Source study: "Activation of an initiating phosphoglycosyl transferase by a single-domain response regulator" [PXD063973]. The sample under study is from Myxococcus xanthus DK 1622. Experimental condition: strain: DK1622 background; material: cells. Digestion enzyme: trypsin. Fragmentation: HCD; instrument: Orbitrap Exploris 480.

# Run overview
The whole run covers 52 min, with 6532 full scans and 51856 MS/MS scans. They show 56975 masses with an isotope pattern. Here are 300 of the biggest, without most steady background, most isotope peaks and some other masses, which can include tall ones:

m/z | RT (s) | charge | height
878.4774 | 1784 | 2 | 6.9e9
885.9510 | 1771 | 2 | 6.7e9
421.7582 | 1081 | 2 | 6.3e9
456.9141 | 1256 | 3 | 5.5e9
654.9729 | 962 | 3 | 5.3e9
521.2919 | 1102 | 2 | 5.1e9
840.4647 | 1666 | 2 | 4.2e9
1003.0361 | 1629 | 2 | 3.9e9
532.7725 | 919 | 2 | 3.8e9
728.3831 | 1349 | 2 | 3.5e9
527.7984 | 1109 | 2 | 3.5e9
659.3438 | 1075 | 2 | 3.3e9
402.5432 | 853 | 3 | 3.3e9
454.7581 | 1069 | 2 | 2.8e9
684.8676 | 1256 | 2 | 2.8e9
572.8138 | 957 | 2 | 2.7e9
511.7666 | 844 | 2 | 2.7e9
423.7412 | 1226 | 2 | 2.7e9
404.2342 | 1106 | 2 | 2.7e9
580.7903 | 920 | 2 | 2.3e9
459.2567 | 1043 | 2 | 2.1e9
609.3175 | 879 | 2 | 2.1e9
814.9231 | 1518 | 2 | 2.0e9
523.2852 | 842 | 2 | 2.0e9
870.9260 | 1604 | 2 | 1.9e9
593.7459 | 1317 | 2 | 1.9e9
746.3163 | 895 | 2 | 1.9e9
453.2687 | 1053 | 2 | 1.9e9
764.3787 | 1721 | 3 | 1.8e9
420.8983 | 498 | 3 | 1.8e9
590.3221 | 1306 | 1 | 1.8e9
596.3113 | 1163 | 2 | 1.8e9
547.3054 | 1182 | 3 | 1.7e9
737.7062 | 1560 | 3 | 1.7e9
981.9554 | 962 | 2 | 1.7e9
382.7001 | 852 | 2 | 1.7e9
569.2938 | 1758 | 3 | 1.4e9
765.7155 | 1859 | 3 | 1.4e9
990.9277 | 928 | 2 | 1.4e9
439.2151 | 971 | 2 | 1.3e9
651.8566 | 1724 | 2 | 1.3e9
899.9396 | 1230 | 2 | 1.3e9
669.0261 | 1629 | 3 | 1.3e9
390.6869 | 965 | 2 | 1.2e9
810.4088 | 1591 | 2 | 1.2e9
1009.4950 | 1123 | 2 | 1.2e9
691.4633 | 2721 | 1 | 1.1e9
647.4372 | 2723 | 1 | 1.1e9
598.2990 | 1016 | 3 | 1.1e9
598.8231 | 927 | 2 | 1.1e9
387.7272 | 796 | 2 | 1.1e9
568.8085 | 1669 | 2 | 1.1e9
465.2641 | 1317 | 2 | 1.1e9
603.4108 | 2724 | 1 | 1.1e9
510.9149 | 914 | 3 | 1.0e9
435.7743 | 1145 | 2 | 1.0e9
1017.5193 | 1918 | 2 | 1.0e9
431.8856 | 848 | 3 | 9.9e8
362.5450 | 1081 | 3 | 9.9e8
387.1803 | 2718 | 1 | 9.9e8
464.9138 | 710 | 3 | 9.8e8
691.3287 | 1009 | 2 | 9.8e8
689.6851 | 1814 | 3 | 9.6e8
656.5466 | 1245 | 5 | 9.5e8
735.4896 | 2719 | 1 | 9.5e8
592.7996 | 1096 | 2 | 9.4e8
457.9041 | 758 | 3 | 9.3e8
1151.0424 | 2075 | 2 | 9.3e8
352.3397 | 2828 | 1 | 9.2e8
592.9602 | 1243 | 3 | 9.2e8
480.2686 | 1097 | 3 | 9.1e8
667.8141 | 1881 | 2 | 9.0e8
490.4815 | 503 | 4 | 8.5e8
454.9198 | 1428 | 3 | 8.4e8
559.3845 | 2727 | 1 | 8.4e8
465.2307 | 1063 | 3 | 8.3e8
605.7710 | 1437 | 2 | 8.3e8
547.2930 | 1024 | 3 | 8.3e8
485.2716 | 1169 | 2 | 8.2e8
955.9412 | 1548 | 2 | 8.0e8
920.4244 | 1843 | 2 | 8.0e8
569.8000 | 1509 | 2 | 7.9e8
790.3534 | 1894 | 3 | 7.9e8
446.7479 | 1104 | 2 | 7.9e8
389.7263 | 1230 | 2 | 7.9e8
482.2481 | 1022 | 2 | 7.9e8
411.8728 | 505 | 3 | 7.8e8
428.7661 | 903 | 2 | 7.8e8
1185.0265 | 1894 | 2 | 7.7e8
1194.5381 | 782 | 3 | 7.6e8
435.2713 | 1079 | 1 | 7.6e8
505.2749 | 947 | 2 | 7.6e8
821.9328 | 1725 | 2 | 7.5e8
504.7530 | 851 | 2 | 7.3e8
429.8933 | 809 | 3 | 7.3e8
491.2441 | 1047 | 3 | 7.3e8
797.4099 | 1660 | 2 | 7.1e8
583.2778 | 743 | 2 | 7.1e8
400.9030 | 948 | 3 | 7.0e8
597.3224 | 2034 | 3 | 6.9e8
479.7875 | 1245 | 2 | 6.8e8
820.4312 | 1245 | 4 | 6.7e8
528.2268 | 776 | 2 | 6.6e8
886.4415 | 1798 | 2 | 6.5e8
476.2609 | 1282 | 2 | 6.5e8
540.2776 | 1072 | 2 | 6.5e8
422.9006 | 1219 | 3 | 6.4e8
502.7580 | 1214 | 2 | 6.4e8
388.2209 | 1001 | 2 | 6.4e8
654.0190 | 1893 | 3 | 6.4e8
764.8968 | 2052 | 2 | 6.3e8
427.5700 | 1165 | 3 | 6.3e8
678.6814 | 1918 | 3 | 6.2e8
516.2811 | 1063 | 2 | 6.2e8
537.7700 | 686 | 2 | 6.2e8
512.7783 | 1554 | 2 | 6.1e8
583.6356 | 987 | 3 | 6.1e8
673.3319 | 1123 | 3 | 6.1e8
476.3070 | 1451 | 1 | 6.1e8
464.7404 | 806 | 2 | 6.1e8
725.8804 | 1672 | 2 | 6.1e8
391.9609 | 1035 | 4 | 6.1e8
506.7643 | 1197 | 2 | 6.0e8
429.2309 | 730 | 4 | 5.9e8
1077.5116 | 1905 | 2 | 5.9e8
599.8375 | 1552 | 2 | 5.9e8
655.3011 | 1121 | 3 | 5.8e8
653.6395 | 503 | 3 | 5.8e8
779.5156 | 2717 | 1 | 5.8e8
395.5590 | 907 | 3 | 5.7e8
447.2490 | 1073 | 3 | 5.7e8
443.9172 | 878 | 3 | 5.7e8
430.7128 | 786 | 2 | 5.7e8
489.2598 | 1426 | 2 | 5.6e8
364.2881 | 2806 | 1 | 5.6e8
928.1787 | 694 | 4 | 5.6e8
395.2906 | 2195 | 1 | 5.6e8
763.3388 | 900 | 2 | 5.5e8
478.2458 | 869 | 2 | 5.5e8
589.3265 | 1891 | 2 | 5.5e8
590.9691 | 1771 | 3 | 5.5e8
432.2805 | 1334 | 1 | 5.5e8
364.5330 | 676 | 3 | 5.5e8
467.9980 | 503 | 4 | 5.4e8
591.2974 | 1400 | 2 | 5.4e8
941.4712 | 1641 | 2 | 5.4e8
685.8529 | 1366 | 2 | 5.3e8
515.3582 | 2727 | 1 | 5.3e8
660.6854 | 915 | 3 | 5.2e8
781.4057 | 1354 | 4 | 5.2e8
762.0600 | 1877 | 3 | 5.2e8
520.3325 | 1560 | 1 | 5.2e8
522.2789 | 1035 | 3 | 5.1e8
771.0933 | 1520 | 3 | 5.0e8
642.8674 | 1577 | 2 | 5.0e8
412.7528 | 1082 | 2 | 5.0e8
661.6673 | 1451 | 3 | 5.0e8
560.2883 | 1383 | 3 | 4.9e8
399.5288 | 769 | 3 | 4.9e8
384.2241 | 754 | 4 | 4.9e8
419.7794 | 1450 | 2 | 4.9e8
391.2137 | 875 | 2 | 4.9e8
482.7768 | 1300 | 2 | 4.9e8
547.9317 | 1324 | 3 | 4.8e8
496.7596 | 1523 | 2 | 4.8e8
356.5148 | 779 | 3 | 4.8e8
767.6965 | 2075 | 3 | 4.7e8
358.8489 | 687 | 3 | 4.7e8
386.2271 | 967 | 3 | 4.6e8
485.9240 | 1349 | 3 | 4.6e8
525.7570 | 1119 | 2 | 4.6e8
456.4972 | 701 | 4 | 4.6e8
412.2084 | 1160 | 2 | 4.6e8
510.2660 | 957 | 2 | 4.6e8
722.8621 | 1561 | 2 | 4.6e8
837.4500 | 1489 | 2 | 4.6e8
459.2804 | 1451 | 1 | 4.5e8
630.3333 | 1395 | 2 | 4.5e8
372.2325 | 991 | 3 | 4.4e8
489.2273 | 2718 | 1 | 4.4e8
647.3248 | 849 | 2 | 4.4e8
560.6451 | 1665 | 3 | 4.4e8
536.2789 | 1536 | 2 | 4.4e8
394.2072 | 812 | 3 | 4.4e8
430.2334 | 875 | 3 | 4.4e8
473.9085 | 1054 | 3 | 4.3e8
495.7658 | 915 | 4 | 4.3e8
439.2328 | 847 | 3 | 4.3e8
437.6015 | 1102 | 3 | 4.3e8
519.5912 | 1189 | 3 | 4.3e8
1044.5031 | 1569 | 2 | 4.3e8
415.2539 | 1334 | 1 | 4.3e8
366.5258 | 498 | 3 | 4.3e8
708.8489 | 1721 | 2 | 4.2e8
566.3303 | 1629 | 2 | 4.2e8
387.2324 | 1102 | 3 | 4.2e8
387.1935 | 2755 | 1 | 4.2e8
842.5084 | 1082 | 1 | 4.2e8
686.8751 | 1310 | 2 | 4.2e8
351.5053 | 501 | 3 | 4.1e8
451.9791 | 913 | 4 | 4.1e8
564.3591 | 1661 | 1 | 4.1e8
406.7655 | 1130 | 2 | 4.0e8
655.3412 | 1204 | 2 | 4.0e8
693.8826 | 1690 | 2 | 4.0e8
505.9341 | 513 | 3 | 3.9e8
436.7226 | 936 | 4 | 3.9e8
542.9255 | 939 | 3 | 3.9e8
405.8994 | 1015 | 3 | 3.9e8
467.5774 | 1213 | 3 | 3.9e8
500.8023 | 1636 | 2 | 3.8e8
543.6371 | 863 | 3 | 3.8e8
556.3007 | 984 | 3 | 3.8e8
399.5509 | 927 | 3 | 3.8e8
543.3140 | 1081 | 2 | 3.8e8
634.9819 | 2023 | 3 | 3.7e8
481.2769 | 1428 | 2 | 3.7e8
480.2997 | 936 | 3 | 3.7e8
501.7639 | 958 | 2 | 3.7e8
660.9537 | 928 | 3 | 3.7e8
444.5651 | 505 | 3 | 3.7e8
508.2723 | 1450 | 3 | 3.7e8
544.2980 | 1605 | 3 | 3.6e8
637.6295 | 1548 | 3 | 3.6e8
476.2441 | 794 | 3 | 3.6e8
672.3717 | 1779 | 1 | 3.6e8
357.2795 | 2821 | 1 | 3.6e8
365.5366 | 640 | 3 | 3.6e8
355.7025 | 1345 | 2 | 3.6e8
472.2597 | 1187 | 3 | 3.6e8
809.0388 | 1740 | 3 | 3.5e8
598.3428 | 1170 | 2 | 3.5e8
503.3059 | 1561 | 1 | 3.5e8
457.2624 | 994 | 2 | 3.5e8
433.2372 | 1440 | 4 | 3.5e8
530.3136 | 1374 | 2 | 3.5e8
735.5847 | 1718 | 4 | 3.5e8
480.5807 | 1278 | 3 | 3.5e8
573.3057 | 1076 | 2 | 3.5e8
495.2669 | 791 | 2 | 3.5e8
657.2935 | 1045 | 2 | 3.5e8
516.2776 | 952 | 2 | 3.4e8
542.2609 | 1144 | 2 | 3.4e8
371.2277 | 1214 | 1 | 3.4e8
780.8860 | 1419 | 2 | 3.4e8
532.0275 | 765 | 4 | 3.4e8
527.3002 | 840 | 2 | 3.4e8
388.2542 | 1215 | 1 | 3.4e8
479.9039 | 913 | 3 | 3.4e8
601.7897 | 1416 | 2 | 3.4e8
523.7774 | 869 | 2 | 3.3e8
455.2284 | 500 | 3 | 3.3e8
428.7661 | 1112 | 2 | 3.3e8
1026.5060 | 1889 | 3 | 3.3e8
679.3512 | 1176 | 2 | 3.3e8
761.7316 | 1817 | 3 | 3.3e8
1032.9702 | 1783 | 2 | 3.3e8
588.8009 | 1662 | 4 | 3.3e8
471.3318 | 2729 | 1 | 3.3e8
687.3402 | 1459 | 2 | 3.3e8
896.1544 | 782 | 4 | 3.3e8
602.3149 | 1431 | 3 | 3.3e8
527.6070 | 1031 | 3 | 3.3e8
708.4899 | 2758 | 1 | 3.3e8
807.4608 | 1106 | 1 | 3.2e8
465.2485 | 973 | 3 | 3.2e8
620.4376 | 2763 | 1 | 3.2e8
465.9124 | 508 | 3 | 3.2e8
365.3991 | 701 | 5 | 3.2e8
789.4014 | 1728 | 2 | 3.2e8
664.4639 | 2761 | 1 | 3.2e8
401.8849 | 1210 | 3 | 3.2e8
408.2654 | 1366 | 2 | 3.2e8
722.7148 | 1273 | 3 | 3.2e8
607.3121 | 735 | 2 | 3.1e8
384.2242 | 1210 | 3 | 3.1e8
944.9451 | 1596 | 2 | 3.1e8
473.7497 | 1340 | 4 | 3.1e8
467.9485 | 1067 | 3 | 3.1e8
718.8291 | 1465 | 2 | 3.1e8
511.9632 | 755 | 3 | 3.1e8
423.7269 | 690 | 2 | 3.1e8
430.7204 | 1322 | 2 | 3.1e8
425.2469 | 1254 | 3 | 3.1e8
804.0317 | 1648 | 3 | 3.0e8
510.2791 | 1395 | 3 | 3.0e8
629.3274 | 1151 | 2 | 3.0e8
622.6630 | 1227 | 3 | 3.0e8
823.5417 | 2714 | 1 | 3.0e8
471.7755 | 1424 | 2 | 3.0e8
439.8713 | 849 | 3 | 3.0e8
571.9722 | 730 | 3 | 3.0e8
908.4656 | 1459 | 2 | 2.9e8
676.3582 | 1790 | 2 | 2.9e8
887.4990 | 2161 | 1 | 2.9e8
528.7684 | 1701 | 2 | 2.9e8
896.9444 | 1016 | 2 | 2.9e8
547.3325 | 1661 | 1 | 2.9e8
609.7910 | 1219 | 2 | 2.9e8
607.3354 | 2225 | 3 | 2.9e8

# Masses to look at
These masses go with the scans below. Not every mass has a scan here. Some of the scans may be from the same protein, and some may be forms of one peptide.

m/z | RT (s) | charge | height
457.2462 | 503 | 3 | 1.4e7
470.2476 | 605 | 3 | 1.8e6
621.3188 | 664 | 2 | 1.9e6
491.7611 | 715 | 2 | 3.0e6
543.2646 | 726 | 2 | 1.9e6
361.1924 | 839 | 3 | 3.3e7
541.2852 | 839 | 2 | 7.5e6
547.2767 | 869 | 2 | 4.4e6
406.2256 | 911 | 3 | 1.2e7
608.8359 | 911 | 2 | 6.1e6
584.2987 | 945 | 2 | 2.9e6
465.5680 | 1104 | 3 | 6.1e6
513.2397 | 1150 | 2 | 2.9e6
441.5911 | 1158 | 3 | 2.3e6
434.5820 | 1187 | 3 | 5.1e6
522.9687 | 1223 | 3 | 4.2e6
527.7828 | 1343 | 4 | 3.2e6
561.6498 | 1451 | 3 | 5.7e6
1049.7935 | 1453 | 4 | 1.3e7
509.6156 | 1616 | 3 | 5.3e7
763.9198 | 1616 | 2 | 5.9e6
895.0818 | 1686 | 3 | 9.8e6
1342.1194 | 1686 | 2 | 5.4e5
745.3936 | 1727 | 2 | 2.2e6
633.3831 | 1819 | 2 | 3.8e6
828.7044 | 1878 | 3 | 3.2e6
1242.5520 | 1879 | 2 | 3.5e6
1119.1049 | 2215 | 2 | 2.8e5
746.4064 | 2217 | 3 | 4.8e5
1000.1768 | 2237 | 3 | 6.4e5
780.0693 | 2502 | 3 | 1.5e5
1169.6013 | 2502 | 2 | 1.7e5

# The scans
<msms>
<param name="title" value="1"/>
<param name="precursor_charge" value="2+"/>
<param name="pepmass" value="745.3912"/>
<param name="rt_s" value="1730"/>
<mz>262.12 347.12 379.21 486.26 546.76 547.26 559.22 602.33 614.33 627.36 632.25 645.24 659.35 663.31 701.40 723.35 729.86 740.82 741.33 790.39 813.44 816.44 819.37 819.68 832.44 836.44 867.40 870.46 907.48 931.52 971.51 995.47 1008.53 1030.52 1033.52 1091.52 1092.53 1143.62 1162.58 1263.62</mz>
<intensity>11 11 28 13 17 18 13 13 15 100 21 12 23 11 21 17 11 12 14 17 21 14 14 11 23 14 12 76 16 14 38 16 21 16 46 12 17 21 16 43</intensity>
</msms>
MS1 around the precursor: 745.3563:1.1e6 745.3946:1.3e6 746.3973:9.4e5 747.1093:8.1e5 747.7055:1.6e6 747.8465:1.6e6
Labelled peaks: {"627.36": "y(5)", "813.44": "y(6)", "870.46": "y(7)", "1033.52": "y(8)", "1162.58": "y(9)", "1263.62": "y(10)", "602.33": "b(5)-H2O", "659.35": "b(6)-H2O"}
Ranking:
- LLTEYGWPQNLR (near certain)
Source protein: Sigma-54 dependent transcriptional regulator, Fis family (MXAN_3333, Q1D741)

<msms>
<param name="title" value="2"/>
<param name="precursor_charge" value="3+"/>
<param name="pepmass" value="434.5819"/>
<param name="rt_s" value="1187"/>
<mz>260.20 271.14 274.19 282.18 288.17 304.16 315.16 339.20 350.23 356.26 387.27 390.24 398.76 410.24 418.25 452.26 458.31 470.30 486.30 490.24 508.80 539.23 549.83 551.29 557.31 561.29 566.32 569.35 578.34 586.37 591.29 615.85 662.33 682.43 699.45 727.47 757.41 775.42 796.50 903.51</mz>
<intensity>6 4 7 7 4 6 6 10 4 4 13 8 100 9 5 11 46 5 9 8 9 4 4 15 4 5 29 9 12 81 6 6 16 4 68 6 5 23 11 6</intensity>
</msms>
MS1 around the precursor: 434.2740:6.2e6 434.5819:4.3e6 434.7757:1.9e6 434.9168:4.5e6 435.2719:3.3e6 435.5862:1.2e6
Labelled peaks: {"490.24": "y(4)", "561.29": "y(5)", "662.33": "y(6)", "775.42": "y(7)", "903.51": "y(8)", "452.26": "y(8)^2+", "508.80": "y(9)^2+", "566.32": "y(10)^2+", "615.85": "y(11)^2+", "757.41": "y(7)-H2O", "557.31": "y(10)-H2O^2+", "470.30": "int. DLKL"}
Ranking:
- AVDLKLTADEVK (near certain)
Source protein: Oxidoreductase, aldo/keto reductase family (MXAN_4003, Q1D590)
Looks chimeric with: APLQAIVR [z=2] - y(2) 274.19, b(3) 282.18, y(3) 387.27, b(4) 410.24, y(4) 458.31, y(5) 586.37, y(6) 699.45, y(7) 796.50

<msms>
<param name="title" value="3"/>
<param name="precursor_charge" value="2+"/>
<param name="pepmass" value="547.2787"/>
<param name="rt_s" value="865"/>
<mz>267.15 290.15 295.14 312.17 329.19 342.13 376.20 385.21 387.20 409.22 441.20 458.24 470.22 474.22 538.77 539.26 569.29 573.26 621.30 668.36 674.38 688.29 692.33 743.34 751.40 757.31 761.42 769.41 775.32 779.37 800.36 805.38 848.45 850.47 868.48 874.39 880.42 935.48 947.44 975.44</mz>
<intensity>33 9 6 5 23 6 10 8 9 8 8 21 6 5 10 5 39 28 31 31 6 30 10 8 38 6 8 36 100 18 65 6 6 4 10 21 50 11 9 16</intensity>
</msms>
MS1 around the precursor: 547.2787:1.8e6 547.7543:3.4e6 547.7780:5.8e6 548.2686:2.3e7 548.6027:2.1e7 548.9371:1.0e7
Labelled peaks: {"674.38": "y(6)", "761.42": "y(7)", "848.45": "y(8)", "935.48": "y(9)", "538.77": "p-NH3^2+"}
Ranking:
- SASSSSDILAR (very likely)
Source protein: Acetyltransferase, GNAT family (MXAN_4417, Q1D435)
Looks chimeric with: KPEDVVTVSDDEGPR [z=3] - y(3) 329.19, y(4) 458.24, b(4) 470.22, b(5) 569.29, y(5) 573.26, b(6) 668.36, y(6) 688.29, b(7) 769.41, y(7) 775.32, b(8) 868.48, y(8) 874.39, y(9) 975.44

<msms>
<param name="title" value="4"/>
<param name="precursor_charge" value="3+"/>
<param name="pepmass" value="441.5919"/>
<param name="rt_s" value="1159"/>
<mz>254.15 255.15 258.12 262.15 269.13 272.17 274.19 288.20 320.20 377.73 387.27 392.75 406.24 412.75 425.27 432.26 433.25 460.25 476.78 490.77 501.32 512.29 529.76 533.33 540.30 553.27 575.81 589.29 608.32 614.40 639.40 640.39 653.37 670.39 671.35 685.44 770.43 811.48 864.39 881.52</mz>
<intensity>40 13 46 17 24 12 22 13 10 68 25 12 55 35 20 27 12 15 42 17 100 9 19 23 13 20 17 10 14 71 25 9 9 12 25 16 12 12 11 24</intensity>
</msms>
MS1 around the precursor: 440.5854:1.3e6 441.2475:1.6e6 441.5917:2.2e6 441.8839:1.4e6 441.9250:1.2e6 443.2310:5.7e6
Labelled peaks: {"412.75": "y(7)^2+", "881.52": "y(8)", "476.78": "y(9)^2+", "533.33": "y(10)^2+", "258.12": "b(2)", "540.30": "b(10)^2+"}
Ranking:
- AWLAGPNQIKPK (very likely)
Source protein: Cytochrome c domain-containing protein (MXAN_0363, Q1DFD6)

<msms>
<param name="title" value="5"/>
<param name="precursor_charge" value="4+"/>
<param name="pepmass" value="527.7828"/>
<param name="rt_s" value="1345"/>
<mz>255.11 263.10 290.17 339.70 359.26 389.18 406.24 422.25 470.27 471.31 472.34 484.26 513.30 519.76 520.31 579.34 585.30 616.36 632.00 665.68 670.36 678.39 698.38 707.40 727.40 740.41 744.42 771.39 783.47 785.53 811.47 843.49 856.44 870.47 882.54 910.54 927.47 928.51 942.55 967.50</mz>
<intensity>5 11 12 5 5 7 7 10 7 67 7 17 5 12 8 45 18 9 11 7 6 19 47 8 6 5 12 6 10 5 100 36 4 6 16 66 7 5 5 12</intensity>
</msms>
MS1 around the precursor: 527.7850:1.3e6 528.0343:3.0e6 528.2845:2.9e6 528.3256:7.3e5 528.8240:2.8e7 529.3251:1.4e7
Labelled peaks: {"579.34": "y(5)", "290.17": "y(5)^2+", "707.40": "y(6)", "967.50": "y(8)", "484.26": "y(8)^2+", "740.41": "y(13)^2+", "632.00": "y(17)^3+", "665.68": "y(18)^3+"}
Ranking:
- LTADEVKALEAPYQPHAVR (very likely)
Source protein: Oxidoreductase, aldo/keto reductase family (MXAN_4003, Q1D590)

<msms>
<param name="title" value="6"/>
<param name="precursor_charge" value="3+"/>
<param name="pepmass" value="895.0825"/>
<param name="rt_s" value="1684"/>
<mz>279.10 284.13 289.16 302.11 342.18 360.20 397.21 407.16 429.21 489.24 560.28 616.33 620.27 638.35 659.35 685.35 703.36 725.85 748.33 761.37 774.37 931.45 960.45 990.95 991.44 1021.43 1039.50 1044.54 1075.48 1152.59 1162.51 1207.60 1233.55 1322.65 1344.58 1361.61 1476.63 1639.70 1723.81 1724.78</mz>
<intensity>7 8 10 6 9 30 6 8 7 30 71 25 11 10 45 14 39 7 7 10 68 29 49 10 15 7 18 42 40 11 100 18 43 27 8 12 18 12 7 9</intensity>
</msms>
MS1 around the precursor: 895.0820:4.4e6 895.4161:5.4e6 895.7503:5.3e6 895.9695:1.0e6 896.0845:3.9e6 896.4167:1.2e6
Labelled peaks: {"289.16": "y(2)", "360.20": "y(3)", "489.24": "y(4)", "560.28": "y(5)", "659.35": "y(6)", "774.37": "y(7)", "960.45": "y(8)", "1075.48": "y(9)", "1162.51": "y(10)", "1233.55": "y(11)", "1361.61": "y(12)", "1476.63": "y(13)", "1639.70": "y(14)", "990.95": "y(17)^2+", "616.33": "b(6)", "703.36": "b(7)", "931.45": "b(9)", "1044.54": "b(10)", "1207.60": "b(11)", "725.85": "b(13)^2+", "761.37": "b(14)^2+", "1344.58": "y(12)-NH3", "685.35": "b(7)-H2O", "279.10": "int. YD", "302.11": "int. DW", "342.18": "int. PML", "407.16": "int. YDQ", "429.21": "int. LSPM"}
Ranking:
- AKSDTLSPMLYDQASDWDVAEANR (near certain)
Source protein: Oxidoreductase, aldo/keto reductase family (MXAN_4003, Q1D590)

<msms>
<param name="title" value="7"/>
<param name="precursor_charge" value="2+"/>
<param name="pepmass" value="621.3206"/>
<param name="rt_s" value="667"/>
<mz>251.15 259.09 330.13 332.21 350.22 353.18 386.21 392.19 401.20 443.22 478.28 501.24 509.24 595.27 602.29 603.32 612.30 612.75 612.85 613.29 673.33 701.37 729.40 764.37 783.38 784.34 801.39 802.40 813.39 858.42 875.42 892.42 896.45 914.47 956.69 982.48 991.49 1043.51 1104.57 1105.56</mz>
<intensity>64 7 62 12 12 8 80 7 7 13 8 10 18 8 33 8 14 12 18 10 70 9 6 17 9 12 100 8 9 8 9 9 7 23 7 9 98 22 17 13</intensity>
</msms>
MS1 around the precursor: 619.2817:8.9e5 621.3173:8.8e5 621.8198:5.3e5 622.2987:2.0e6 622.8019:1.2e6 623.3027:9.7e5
Labelled peaks: {"892.42": "y(8)", "991.49": "y(9)", "1104.57": "y(10)", "251.15": "b(2)", "350.22": "b(3)", "478.28": "b(4)", "332.21": "b(3)-H2O"}
Ranking:
- HIVQGC(cam)EASLK (very likely)
Source protein: Oxidoreductase, aldo/keto reductase family (MXAN_4003, Q1D590)
Looks chimeric with: AEEIQATDPNR [z=2] - b(3) 330.13, y(3) 386.21, b(4) 443.22, y(4) 501.24, y(5) 602.29, y(6) 673.33, y(7) 801.39, y(8) 914.47, y(9) 1043.51

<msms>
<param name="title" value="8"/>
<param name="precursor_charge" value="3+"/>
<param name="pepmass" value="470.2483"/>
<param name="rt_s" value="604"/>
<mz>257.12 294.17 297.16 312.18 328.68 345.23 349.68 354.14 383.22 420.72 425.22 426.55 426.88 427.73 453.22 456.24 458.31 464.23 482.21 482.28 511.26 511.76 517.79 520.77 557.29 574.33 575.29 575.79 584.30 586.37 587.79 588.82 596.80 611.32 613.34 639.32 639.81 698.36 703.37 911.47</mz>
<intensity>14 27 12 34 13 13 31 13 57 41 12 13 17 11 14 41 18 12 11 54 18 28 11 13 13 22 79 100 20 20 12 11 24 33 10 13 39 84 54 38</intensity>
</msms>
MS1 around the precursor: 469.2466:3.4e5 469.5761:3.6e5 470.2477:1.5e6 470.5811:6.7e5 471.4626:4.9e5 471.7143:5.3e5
Labelled peaks: {"312.18": "y(2)", "383.22": "y(3)", "482.28": "y(4)", "611.32": "y(5)", "698.36": "y(6)", "349.68": "y(6)^2+", "427.73": "y(8)^2+", "911.47": "y(9)", "456.24": "y(9)^2+", "584.30": "y(11)^2+", "294.17": "y(2)-H2O", "297.16": "y(5)-H2O^2+", "511.26": "y(10)-H2O^2+", "511.76": "y(10)-NH3^2+", "575.29": "y(11)-H2O^2+", "575.79": "y(11)-NH3^2+", "639.32": "y(12)-H2O^2+", "639.81": "y(12)-NH3^2+", "257.12": "int. QQ"}
Ranking:
- LQQQGGVSEVAHR (near certain)
Source protein: Efflux transporter, RND family, MFP subunit (MXAN_0666, Q1DEI9)

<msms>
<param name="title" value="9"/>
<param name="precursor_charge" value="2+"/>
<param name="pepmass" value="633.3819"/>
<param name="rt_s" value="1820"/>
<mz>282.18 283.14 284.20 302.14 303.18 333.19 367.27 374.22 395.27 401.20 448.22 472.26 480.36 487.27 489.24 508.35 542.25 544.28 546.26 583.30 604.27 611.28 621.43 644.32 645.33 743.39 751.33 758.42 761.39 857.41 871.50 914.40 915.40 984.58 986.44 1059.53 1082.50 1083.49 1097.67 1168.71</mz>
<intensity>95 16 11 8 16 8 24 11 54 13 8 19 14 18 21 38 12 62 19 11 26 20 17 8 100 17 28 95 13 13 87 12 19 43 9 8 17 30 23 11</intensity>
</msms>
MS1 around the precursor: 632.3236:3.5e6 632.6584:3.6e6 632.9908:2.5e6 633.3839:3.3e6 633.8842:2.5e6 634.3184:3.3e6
Labelled peaks: {"303.18": "y(3)", "487.27": "y(5)", "544.28": "y(6)", "645.33": "y(7)", "758.42": "y(8)", "871.50": "y(9)", "984.58": "y(10)", "1097.67": "y(11)", "1168.71": "y(12)", "282.18": "b(3)", "395.27": "b(4)", "508.35": "b(5)", "621.43": "b(6)", "367.27": "a(4)", "480.36": "a(5)"}
Ranking:
- PALLLLTGPSAGR (near certain)
Source protein: Sigma-54 dependent transcriptional regulator, Fis family (MXAN_3333, Q1D741)
Looks chimeric with: FHLYTVPGQVFYDASR [z=3] - y(3) 333.19, y(4) 448.22, y(5) 611.28, b(6) 761.39, y(7) 857.41

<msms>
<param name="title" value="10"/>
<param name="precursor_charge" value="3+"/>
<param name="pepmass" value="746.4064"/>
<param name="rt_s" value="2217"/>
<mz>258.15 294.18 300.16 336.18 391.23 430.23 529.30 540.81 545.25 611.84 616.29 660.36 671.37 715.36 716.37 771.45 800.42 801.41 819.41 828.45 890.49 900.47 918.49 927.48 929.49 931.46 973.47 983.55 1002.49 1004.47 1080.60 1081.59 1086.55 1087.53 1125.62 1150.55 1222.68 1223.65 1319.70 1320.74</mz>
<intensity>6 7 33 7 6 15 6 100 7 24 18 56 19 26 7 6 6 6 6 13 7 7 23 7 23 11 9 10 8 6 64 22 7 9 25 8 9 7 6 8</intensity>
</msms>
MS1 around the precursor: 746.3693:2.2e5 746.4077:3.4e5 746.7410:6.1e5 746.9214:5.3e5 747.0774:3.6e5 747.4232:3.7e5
Labelled peaks: {"430.23": "y(4)", "545.25": "y(5)", "616.29": "y(6)", "715.36": "y(7)", "828.45": "y(8)", "929.49": "y(9)", "1125.62": "y(11)", "1222.68": "y(12)", "611.84": "y(12)^2+", "1319.70": "y(13)", "660.36": "y(13)^2+", "890.49": "y(17)^2+", "529.30": "b(6)", "918.49": "b(9)", "258.15": "y(2)-H2O", "716.37": "y(14)-NH3^2+", "771.45": "b(8)-H2O", "900.47": "b(9)-H2O", "294.18": "int. PPV", "391.23": "int. PPPV"}
Ranking:
- VGVTTALFEPPPVTLVADGPEK (near certain)
Source protein: Sigma-54 dependent transcriptional regulator, Fis family (MXAN_3333, Q1D741)

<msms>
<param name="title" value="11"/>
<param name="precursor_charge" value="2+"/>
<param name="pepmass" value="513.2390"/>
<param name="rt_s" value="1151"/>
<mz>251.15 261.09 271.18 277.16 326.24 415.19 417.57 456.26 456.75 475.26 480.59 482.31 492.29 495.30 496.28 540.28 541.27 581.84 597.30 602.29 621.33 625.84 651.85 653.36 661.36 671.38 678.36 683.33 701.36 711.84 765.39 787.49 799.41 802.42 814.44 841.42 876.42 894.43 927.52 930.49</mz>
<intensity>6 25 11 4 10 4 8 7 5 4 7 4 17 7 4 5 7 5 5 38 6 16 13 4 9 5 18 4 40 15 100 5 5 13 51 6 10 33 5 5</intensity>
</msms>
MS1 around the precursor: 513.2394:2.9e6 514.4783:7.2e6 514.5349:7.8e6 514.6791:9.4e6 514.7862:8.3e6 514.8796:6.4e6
Labelled peaks: {"492.29": "y(4)", "621.33": "y(5)", "678.36": "y(6)", "765.39": "y(7)", "894.43": "y(8)", "261.09": "b(2)", "271.18": "y(2)-NH3", "475.26": "y(4)-NH3", "876.42": "y(8)-H2O"}
Ranking:
- MESGEGFLR (near certain)
Source protein: Acetyltransferase, GNAT family (MXAN_4417, Q1D435)

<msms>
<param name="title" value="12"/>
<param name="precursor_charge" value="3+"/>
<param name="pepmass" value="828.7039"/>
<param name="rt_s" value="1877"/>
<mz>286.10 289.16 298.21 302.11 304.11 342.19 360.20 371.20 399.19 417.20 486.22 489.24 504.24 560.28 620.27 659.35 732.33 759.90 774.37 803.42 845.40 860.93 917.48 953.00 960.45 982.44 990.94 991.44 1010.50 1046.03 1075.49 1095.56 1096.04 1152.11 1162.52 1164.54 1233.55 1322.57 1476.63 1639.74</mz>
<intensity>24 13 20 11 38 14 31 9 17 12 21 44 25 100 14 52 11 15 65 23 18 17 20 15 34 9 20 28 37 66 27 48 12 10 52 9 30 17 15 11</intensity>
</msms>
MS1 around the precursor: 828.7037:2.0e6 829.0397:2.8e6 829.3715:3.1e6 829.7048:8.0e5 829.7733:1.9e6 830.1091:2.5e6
Compared with scan 6, this peptide measures about 199.14 Da lighter. The peaks in common include that scan's y(6), y(7), y(8), y(9), y(10), y(11), y(13) and y(17)^2+. Shifted by that mass: scan 6's b(6) to 417.20 (b(4) here), b(9) to 732.33 (b(7) here), b(10) to 845.40 (b(8) here).
Labelled peaks: {"289.16": "y(2)", "360.20": "y(3)", "489.24": "y(4)", "560.28": "y(5)", "659.35": "y(6)", "774.37": "y(7)", "960.45": "y(8)", "1075.49": "y(9)", "1162.52": "y(10)", "1233.55": "y(11)", "1476.63": "y(13)", "990.94": "y(17)^2+", "304.11": "b(3)", "417.20": "b(4)", "732.33": "b(7)", "845.40": "b(8)", "342.19": "y(3)-H2O", "982.44": "y(17)-NH3^2+", "286.10": "b(3)-H2O", "399.19": "b(4)-H2O", "486.22": "b(5)-H2O", "302.11": "int. DW", "371.20": "int. VAEA", "620.27": "int. PMLYD", "991.44": "y(17)^2+ M+1"}
Ranking:
- SDTLSPMLYDQASDWDVAEANR (near certain)
Source protein: Oxidoreductase, aldo/keto reductase family (MXAN_4003, Q1D590)

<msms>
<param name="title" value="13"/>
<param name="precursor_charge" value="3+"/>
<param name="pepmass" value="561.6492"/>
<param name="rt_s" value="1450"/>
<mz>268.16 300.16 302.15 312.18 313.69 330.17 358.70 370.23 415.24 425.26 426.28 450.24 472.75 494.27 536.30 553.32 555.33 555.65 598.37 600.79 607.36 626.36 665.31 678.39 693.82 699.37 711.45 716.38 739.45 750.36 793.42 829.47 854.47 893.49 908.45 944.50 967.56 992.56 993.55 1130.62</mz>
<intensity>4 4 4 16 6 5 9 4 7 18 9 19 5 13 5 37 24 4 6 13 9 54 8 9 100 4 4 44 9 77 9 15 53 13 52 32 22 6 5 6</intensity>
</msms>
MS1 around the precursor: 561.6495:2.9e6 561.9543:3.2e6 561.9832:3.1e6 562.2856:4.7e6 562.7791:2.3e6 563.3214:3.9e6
Labelled peaks: {"312.18": "y(2)", "425.26": "y(3)", "553.32": "y(4)", "716.38": "y(5)", "358.70": "y(5)^2+", "829.47": "y(6)", "415.24": "y(6)^2+", "944.50": "y(7)", "472.75": "y(7)^2+", "426.28": "b(4)", "555.33": "b(5)", "626.36": "b(6)", "313.69": "b(6)^2+", "739.45": "b(7)", "370.23": "b(7)^2+", "854.47": "b(8)", "967.56": "b(9)", "1130.62": "b(10)", "536.30": "y(4)-NH3", "598.37": "a(6)", "711.45": "a(7)", "555.65": "p-H2O^3+", "300.16": "int. VEA"}
Ranking:
- RLGVEAIDLYQIHR (near certain)
Source protein: Oxidoreductase, aldo/keto reductase family (MXAN_4003, Q1D590)

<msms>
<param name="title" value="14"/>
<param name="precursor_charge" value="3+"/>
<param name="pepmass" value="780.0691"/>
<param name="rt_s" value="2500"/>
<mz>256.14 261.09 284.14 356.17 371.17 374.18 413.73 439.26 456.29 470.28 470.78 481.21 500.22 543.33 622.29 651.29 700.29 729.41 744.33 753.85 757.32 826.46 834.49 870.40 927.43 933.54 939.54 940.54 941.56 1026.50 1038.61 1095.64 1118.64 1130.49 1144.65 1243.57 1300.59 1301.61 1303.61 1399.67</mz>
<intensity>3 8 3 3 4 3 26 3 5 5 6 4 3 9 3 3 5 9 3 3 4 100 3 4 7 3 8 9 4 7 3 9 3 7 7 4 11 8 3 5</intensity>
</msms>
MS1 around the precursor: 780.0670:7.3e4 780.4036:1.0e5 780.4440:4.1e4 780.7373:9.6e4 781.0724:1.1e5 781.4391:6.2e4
Labelled peaks: {"456.29": "y(4)", "543.33": "y(5)", "729.41": "y(6)", "826.46": "y(7)", "413.73": "y(7)^2+", "939.54": "y(8)", "470.28": "y(8)^2+", "1038.61": "y(9)", "1095.64": "y(10)", "261.09": "b(2)", "374.18": "b(3)", "1130.49": "b(10)", "1243.57": "b(11)", "1300.59": "b(12)", "1399.67": "b(13)", "356.17": "b(3)-H2O", "371.17": "int. PWS", "500.22": "int. PLC(cam)E", "700.29": "int. PLC(cam)EAE", "940.54": "y(8) M+1"}
Ranking:
- EMLPLC(cam)EAEGIGVIPWSPLAR (near certain)
Source protein: Oxidoreductase, aldo/keto reductase family (MXAN_4003, Q1D590)

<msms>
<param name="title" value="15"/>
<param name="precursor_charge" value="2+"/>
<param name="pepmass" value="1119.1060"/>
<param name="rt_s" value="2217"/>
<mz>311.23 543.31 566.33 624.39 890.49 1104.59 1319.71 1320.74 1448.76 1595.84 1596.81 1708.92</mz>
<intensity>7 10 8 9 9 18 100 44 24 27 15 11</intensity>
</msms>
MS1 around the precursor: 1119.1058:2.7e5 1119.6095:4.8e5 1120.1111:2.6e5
Labelled peaks: {"1319.71": "y(13)", "1448.76": "y(14)", "1595.84": "y(15)", "1708.92": "y(16)", "890.49": "y(17)^2+"}
Ranking:
- VGVTTALFEPPPVTLVADGPEK (toss-up)
Source protein: Sigma-54 dependent transcriptional regulator, Fis family (MXAN_3333, Q1D741), if the peptide is right

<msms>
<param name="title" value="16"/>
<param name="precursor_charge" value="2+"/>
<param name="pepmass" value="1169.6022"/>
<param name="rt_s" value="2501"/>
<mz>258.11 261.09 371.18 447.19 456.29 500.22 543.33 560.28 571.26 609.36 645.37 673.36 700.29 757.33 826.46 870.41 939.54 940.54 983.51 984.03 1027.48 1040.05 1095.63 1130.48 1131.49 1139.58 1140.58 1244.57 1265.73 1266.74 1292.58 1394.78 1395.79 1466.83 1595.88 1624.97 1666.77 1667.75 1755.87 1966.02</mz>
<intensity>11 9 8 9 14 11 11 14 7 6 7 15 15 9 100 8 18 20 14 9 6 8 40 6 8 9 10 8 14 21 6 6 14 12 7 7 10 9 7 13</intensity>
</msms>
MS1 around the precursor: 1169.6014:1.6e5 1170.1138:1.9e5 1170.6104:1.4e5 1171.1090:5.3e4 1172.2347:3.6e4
The same neutral mass as scan 14, at another charge and at about the same time. The peaks in common include that scan's b(2), b(10), y(4), y(5), y(7), y(8) and y(10).
Labelled peaks: {"456.29": "y(4)", "543.33": "y(5)", "826.46": "y(7)", "939.54": "y(8)", "1095.63": "y(10)", "1265.73": "y(12)", "1394.78": "y(13)", "261.09": "b(2)", "1130.48": "b(10)", "258.11": "int. AEG", "500.22": "int. PLC(cam)E", "700.29": "int. PLC(cam)EAE", "940.54": "y(8) M+1", "1131.49": "b(10) M+1", "1266.74": "y(12) M+1"}
Ranking:
- EMLPLC(cam)EAEGIGVIPWSPLAR (very likely)
Source protein: Oxidoreductase, aldo/keto reductase family (MXAN_4003, Q1D590)

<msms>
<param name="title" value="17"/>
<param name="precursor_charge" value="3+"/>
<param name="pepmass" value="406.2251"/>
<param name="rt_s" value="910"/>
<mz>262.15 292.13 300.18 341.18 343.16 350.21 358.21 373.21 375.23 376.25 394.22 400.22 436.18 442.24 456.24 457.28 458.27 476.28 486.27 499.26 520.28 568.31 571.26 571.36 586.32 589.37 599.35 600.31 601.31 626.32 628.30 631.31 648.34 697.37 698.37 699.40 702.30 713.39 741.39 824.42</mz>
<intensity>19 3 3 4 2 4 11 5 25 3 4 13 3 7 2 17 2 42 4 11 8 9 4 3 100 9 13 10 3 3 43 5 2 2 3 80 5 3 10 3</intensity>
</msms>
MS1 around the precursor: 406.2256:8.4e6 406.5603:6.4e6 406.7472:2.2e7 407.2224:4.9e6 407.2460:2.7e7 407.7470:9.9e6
Labelled peaks: {"262.15": "y(2)", "375.23": "y(3)", "476.28": "y(4)", "589.37": "y(5)", "442.24": "b(4)", "499.26": "b(5)", "628.30": "b(6)", "741.39": "b(7)", "358.21": "y(3)-NH3", "458.27": "y(4)-H2O", "571.36": "y(5)-H2O", "824.42": "b(8)-H2O", "600.31": "a(6)", "713.39": "a(7)", "400.22": "p-H2O^3+"}
Ranking:
- GRVEGELTLSR (near certain)
Source protein: Bactofilin BacP (bacP, Q1D3H2)

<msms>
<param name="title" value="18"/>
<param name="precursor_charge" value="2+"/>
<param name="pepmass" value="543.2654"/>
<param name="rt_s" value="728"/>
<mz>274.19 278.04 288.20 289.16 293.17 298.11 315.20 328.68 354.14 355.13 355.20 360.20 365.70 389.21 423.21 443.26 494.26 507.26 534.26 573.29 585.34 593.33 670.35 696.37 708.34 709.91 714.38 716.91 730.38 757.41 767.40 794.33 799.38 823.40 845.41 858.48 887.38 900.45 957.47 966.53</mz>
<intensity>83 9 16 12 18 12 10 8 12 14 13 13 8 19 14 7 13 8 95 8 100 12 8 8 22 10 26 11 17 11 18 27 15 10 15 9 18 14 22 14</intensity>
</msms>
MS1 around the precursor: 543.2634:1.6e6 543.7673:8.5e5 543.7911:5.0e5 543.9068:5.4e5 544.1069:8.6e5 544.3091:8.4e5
Labelled peaks: {"274.19": "y(2)", "389.21": "y(3)", "585.34": "y(5)", "293.17": "y(5)^2+", "714.38": "y(6)", "900.45": "y(8)", "957.47": "y(9)", "696.37": "y(6)-H2O", "354.14": "b(4)-H2O", "355.13": "b(4)-NH3", "794.33": "b(8)-H2O", "534.26": "p-H2O^2+"}
Ranking:
- QGGEEPVDVR (near certain)
Source protein: Sigma-54 dependent transcriptional regulator, Fis family (MXAN_3333, Q1D741)

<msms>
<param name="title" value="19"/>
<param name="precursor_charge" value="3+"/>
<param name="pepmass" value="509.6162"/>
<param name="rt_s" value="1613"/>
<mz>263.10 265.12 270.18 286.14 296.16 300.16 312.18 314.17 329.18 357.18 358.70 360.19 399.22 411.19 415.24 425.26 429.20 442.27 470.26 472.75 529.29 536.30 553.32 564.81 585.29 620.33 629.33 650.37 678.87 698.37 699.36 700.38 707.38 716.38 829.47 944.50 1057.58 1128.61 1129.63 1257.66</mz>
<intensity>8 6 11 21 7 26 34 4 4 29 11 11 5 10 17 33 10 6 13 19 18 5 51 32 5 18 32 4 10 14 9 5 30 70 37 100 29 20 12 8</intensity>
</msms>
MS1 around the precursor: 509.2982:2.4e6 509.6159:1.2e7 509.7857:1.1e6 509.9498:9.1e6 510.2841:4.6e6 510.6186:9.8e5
Relative to scan 13, this peptide measures about 156.10 Da lighter. The peaks in common include that scan's y(3), y(4), y(5), y(5)^2+, y(6), y(6)^2+, y(7) and y(7)^2+. Moved by the same mass: scan 13's b(4) to 270.18 (b(3) here), b(5) to 399.22 (b(4) here), b(6) to 470.26 (b(5) here), b(8) to 698.37 (b(7) here).
Labelled peaks: {"312.18": "y(2)", "425.26": "y(3)", "553.32": "y(4)", "716.38": "y(5)", "358.70": "y(5)^2+", "829.47": "y(6)", "415.24": "y(6)^2+", "944.50": "y(7)", "472.75": "y(7)^2+", "1057.58": "y(8)", "529.29": "y(8)^2+", "1128.61": "y(9)", "564.81": "y(9)^2+", "1257.66": "y(10)", "629.33": "y(10)^2+", "678.87": "y(11)^2+", "707.38": "y(12)^2+", "270.18": "b(3)", "399.22": "b(4)", "470.26": "b(5)", "698.37": "b(7)", "536.30": "y(4)-NH3", "699.36": "y(5)-NH3", "620.33": "y(10)-H2O^2+", "442.27": "a(5)", "286.14": "int. GVE", "296.16": "int. EAI-H2O", "300.16": "int. VEA", "314.17": "int. EAI", "357.18": "int. GVEA", "429.20": "int. EAID"}
Ranking:
- LGVEAIDLYQIHR (near certain)
Source protein: Oxidoreductase, aldo/keto reductase family (MXAN_4003, Q1D590)

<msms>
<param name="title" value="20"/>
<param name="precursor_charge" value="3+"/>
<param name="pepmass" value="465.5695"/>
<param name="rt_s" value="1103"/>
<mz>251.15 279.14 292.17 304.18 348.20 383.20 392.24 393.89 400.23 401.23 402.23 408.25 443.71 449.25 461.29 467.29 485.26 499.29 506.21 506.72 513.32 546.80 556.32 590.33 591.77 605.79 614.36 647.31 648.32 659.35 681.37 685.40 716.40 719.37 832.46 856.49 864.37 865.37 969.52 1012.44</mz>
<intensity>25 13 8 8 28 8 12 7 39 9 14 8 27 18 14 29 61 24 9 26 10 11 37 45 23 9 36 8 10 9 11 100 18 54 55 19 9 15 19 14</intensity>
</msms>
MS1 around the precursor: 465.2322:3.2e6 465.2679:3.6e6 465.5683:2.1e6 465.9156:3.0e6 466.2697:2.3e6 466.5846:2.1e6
Labelled peaks: {"659.35": "y(6)", "605.79": "y(11)^2+"}
Ranking:
- LADEVAHALNADR (toss-up)
Source protein: Sigma-54 dependent transcriptional regulator, Fis family (MXAN_3333, Q1D741), if the peptide is right

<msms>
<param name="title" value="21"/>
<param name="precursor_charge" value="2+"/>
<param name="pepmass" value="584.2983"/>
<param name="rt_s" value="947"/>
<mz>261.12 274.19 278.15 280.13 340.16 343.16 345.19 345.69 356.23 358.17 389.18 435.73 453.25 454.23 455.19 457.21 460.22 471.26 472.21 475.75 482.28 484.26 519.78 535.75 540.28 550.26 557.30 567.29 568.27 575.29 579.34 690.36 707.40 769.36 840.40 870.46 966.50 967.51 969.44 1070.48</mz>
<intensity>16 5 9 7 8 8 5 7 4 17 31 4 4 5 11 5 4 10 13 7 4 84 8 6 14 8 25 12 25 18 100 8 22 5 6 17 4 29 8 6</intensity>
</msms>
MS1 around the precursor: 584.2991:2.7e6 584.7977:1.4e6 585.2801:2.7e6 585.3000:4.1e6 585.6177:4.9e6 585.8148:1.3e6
Compared with scan 5, this peptide measures about 940.52 Da lighter. The peaks in common include scan 5's y(5), y(6), y(8) and y(8)^2+.
Labelled peaks: {"274.19": "y(2)", "482.28": "y(4)", "579.34": "y(5)", "707.40": "y(6)", "870.46": "y(7)", "435.73": "y(7)^2+", "967.51": "y(8)", "484.26": "y(8)^2+", "519.78": "y(9)^2+", "345.69": "y(6)-NH3^2+", "475.75": "y(8)-NH3^2+", "280.13": "b(3)-H2O", "575.29": "p-H2O^2+", "261.12": "int. PY", "389.18": "int. PYQ", "460.22": "int. APYQ"}
Ranking:
- EAPYQPHAVR (near certain)
Source protein: Oxidoreductase, aldo/keto reductase family (MXAN_4003, Q1D590)

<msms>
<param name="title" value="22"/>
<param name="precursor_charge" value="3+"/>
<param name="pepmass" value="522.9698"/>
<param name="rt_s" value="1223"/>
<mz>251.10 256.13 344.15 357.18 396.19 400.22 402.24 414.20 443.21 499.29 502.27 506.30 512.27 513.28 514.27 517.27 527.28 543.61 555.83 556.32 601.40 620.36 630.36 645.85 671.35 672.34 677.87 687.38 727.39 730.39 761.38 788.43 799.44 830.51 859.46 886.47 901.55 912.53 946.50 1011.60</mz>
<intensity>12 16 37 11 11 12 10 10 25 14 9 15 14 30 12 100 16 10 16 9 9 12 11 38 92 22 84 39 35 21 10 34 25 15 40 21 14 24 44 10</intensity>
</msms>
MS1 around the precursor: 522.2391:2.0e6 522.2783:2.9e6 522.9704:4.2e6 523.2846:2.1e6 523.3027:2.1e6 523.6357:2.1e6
Labelled peaks: {"402.24": "y(3)", "517.27": "y(4)", "671.35": "y(6)", "799.44": "y(7)", "400.22": "y(7)^2+", "912.53": "y(8)", "1011.60": "y(9)", "506.30": "y(9)^2+", "555.83": "y(10)^2+", "620.36": "y(11)^2+", "677.87": "y(12)^2+", "344.15": "int. VDE", "443.21": "int. VDEV"}
Ranking:
- LVDEVVLKPGDQVR (very likely)
Source protein: Sigma-54 dependent transcriptional regulator, Fis family (MXAN_3333, Q1D741)

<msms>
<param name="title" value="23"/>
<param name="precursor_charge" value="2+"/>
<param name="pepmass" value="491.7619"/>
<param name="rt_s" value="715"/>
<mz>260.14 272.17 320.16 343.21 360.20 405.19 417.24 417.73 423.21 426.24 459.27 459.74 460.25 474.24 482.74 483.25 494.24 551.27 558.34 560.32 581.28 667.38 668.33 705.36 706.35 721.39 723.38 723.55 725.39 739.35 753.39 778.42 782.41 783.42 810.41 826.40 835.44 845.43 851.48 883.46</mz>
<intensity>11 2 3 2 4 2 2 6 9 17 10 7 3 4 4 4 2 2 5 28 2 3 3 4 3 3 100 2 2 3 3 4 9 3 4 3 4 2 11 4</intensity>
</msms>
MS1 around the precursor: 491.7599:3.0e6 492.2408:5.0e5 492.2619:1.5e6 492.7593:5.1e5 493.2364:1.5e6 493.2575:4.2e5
Labelled peaks: {"459.27": "y(4)", "560.32": "y(5)", "723.38": "y(6)", "851.48": "y(7)", "426.24": "y(7)^2+", "260.14": "b(2)", "423.21": "b(3)", "705.36": "y(6)-H2O", "706.35": "y(6)-NH3", "417.24": "y(7)-H2O^2+", "417.73": "y(7)-NH3^2+", "405.19": "b(3)-H2O", "483.25": "p-NH3^2+"}
Ranking:
- MKYTNLGR (near certain)
Source protein: Oxidoreductase, aldo/keto reductase family (MXAN_4003, Q1D590)
Looks chimeric with: M(ox)GGYVVQGR [z=2] - y(3) 360.20, y(5) 558.34, y(7) 778.42, y(8) 835.44

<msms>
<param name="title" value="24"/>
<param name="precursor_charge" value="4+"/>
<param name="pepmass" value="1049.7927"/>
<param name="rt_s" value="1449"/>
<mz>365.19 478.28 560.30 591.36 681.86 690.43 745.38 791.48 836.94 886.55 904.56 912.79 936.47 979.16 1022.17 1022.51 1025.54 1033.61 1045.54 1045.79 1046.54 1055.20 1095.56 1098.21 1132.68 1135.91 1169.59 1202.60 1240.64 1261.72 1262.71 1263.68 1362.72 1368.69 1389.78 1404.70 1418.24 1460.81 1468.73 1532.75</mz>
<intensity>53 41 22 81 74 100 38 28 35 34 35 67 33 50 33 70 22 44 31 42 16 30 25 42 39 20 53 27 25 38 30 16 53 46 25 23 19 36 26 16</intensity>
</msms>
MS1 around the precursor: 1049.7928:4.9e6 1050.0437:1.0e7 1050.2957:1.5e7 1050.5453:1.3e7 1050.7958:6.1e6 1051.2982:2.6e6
Labelled peaks: none made
Ranking: not identified

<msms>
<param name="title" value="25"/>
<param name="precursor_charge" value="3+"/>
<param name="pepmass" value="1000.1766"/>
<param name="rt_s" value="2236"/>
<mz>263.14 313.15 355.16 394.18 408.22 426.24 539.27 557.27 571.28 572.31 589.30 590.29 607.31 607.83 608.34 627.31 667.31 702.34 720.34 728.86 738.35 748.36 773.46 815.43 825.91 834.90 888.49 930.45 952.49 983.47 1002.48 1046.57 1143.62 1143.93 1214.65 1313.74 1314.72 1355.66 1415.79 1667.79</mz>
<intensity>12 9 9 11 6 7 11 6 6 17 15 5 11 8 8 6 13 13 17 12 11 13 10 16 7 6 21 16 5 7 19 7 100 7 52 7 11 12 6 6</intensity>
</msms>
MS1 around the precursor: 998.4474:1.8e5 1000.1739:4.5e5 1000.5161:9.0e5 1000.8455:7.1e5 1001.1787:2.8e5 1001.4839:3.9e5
Labelled peaks: {"888.49": "y(7)", "1046.57": "y(9)", "1143.62": "y(10)", "572.31": "y(10)^2+", "1214.65": "y(11)", "607.83": "y(11)^2+", "1313.74": "y(12)", "702.34": "b(7)", "815.43": "b(8)", "930.45": "b(9)", "1355.66": "b(13)", "983.47": "b(10)-H2O", "1667.79": "b(17)-H2O", "355.16": "int. PEQ", "608.34": "y(11)^2+ M+1"}
Ranking:
- APFDGTLIDAPEQTGATVAPGTPLFNLER (toss-up)
- APFDGTIIDAPEQTGATVAPGTPLFNLER (toss-up)
Source protein: Efflux transporter, RND family, MFP subunit (MXAN_0666, Q1DEI9)

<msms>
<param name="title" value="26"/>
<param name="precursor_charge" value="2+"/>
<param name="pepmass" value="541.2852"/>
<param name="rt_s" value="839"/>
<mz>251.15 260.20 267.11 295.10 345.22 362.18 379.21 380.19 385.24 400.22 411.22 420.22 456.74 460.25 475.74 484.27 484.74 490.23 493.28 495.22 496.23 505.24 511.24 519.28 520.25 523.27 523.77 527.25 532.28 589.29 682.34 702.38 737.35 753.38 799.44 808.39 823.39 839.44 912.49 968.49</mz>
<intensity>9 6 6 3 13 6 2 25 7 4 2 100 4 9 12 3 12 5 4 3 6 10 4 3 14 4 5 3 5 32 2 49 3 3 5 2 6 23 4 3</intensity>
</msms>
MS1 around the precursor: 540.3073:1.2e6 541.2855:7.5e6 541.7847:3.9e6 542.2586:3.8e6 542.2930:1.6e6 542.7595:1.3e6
Labelled peaks: {"345.22": "y(3)", "460.25": "y(4)", "589.29": "y(5)", "702.38": "y(6)", "839.44": "y(7)", "420.22": "y(7)^2+", "484.74": "y(8)^2+", "380.19": "b(3)", "493.28": "b(4)", "737.35": "b(6)", "808.39": "b(7)", "411.22": "y(7)-H2O^2+", "475.74": "y(8)-H2O^2+", "362.18": "b(3)-H2O", "532.28": "p-H2O^2+", "251.15": "int. HL", "267.11": "int. EH", "495.22": "int. HLED"}
Ranking:
- LEHLEDAVR (near certain)
Source protein: Oxidoreductase, aldo/keto reductase family (MXAN_4003, Q1D590)

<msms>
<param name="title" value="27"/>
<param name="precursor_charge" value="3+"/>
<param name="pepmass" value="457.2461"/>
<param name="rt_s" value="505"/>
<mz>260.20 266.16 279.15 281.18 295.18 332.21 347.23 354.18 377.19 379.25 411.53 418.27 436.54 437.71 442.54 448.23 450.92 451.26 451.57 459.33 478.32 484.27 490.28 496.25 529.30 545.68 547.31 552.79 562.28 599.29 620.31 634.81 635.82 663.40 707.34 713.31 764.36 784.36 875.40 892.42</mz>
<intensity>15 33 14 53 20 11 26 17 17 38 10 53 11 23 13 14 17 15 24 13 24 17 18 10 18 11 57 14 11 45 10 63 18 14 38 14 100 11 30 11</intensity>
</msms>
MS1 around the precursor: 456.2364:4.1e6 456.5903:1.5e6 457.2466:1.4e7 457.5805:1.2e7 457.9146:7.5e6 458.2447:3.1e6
Against scan 7, this peptide measures about 128.09 Da heavier. Recurring here: scan 7's y(8). Shifted by that mass: scan 7's b(2) to 379.25 (b(3) here), b(3) to 478.32 (b(4) here).
Labelled peaks: {"260.20": "y(2)", "347.23": "y(3)", "418.27": "y(4)", "547.31": "y(5)", "707.34": "y(6)", "354.18": "y(6)^2+", "764.36": "y(7)", "892.42": "y(8)", "496.25": "y(9)^2+", "552.79": "y(10)^2+", "266.16": "b(2)", "379.25": "b(3)", "478.32": "b(4)", "663.40": "b(6)", "332.21": "b(6)^2+", "529.30": "y(5)-H2O", "875.40": "y(8)-NH3", "437.71": "y(8)-H2O^2+", "295.18": "b(5)-NH3^2+"}
Ranking:
- KHIVQGC(cam)EASLK (near certain)
Source protein: Oxidoreductase, aldo/keto reductase family (MXAN_4003, Q1D590)

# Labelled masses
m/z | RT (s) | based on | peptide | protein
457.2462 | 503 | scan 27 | KHIVQGC(cam)EASLK | Oxidoreductase, aldo/keto reductase family (Q1D590)
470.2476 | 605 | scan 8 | LQQQGGVSEVAHR | Efflux transporter, RND family, MFP subunit (Q1DEI9)
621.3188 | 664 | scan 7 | HIVQGC(cam)EASLK | Oxidoreductase, aldo/keto reductase family (Q1D590)
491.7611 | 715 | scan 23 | MKYTNLGR | Oxidoreductase, aldo/keto reductase family (Q1D590)
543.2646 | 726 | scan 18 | QGGEEPVDVR | Sigma-54 dependent transcriptional regulator, Fis family (Q1D741)
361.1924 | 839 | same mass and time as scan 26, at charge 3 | LEHLEDAVR | Oxidoreductase, aldo/keto reductase family (Q1D590)
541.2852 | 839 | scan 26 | LEHLEDAVR | Oxidoreductase, aldo/keto reductase family (Q1D590)
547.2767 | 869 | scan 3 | SASSSSDILAR | Acetyltransferase, GNAT family (Q1D435)
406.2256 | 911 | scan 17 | GRVEGELTLSR | bacP
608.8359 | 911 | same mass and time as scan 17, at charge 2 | GRVEGELTLSR | bacP
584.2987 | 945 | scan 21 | EAPYQPHAVR | Oxidoreductase, aldo/keto reductase family (Q1D590)
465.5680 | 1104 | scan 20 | LADEVAHALNADR (uncertain) | Sigma-54 dependent transcriptional regulator, Fis family (Q1D741), if the peptide is right
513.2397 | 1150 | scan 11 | MESGEGFLR | Acetyltransferase, GNAT family (Q1D435)
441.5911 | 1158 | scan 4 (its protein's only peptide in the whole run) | AWLAGPNQIKPK | Cytochrome c domain-containing protein (Q1DFD6) (rests on one peptide)
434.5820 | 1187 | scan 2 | AVDLKLTADEVK | Oxidoreductase, aldo/keto reductase family (Q1D590)
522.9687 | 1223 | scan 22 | LVDEVVLKPGDQVR | Sigma-54 dependent transcriptional regulator, Fis family (Q1D741)
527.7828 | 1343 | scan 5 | LTADEVKALEAPYQPHAVR | Oxidoreductase, aldo/keto reductase family (Q1D590)
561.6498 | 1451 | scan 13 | RLGVEAIDLYQIHR | Oxidoreductase, aldo/keto reductase family (Q1D590)
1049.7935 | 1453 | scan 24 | unknown | -
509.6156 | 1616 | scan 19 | LGVEAIDLYQIHR | Oxidoreductase, aldo/keto reductase family (Q1D590)
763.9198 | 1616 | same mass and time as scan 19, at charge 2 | LGVEAIDLYQIHR | Oxidoreductase, aldo/keto reductase family (Q1D590)
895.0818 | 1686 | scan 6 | AKSDTLSPMLYDQASDWDVAEANR | Oxidoreductase, aldo/keto reductase family (Q1D590)
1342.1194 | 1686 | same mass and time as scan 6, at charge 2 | AKSDTLSPMLYDQASDWDVAEANR | Oxidoreductase, aldo/keto reductase family (Q1D590)
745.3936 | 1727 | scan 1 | LLTEYGWPQNLR | Sigma-54 dependent transcriptional regulator, Fis family (Q1D741)
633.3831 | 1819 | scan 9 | PALLLLTGPSAGR | Sigma-54 dependent transcriptional regulator, Fis family (Q1D741)
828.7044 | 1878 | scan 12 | SDTLSPMLYDQASDWDVAEANR | Oxidoreductase, aldo/keto reductase family (Q1D590)
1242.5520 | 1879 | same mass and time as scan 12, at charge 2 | SDTLSPMLYDQASDWDVAEANR | Oxidoreductase, aldo/keto reductase family (Q1D590)
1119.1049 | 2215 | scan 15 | VGVTTALFEPPPVTLVADGPEK (uncertain) | Sigma-54 dependent transcriptional regulator, Fis family (Q1D741), if the peptide is right
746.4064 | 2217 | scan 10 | VGVTTALFEPPPVTLVADGPEK | Sigma-54 dependent transcriptional regulator, Fis family (Q1D741)
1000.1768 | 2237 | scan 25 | APFDGTLIDAPEQTGATVAPGTPLFNLER (I or L uncertain) | Efflux transporter, RND family, MFP subunit (Q1DEI9)
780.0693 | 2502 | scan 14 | EMLPLC(cam)EAEGIGVIPWSPLAR | Oxidoreductase, aldo/keto reductase family (Q1D590)
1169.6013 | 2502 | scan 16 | EMLPLC(cam)EAEGIGVIPWSPLAR | Oxidoreductase, aldo/keto reductase family (Q1D590)

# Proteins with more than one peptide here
- Scans 1, 9, 10, 18 and 22: 5 peptides of Sigma-54 dependent transcriptional regulator, Fis family (MXAN_3333, Q1D741). These scans cover residues 2-14, 71-106, 382-391 and 463-474 of its 566 residues. Scans 15 and 20 may belong here too.
- Scans 2, 5, 6, 7, 12, 13, 14, 16, 19, 21, 23, 26 and 27: 12 peptides of Oxidoreductase, aldo/keto reductase family (MXAN_4003, Q1D590). These scans cover residues 1-8, 103-128, 196-216, 235-258 and 292-324 of its 326 residues.
- Scans 3 and 11: 2 peptides of Acetyltransferase, GNAT family (MXAN_4417, Q1D435). These scans cover residues 2-12 and 30-38 of its 267 residues.
- Scans 8 and 25: 2 peptides of Efflux transporter, RND family, MFP subunit (MXAN_0666, Q1DEI9). These scans cover residues 142-154 and 188-216 of its 369 residues.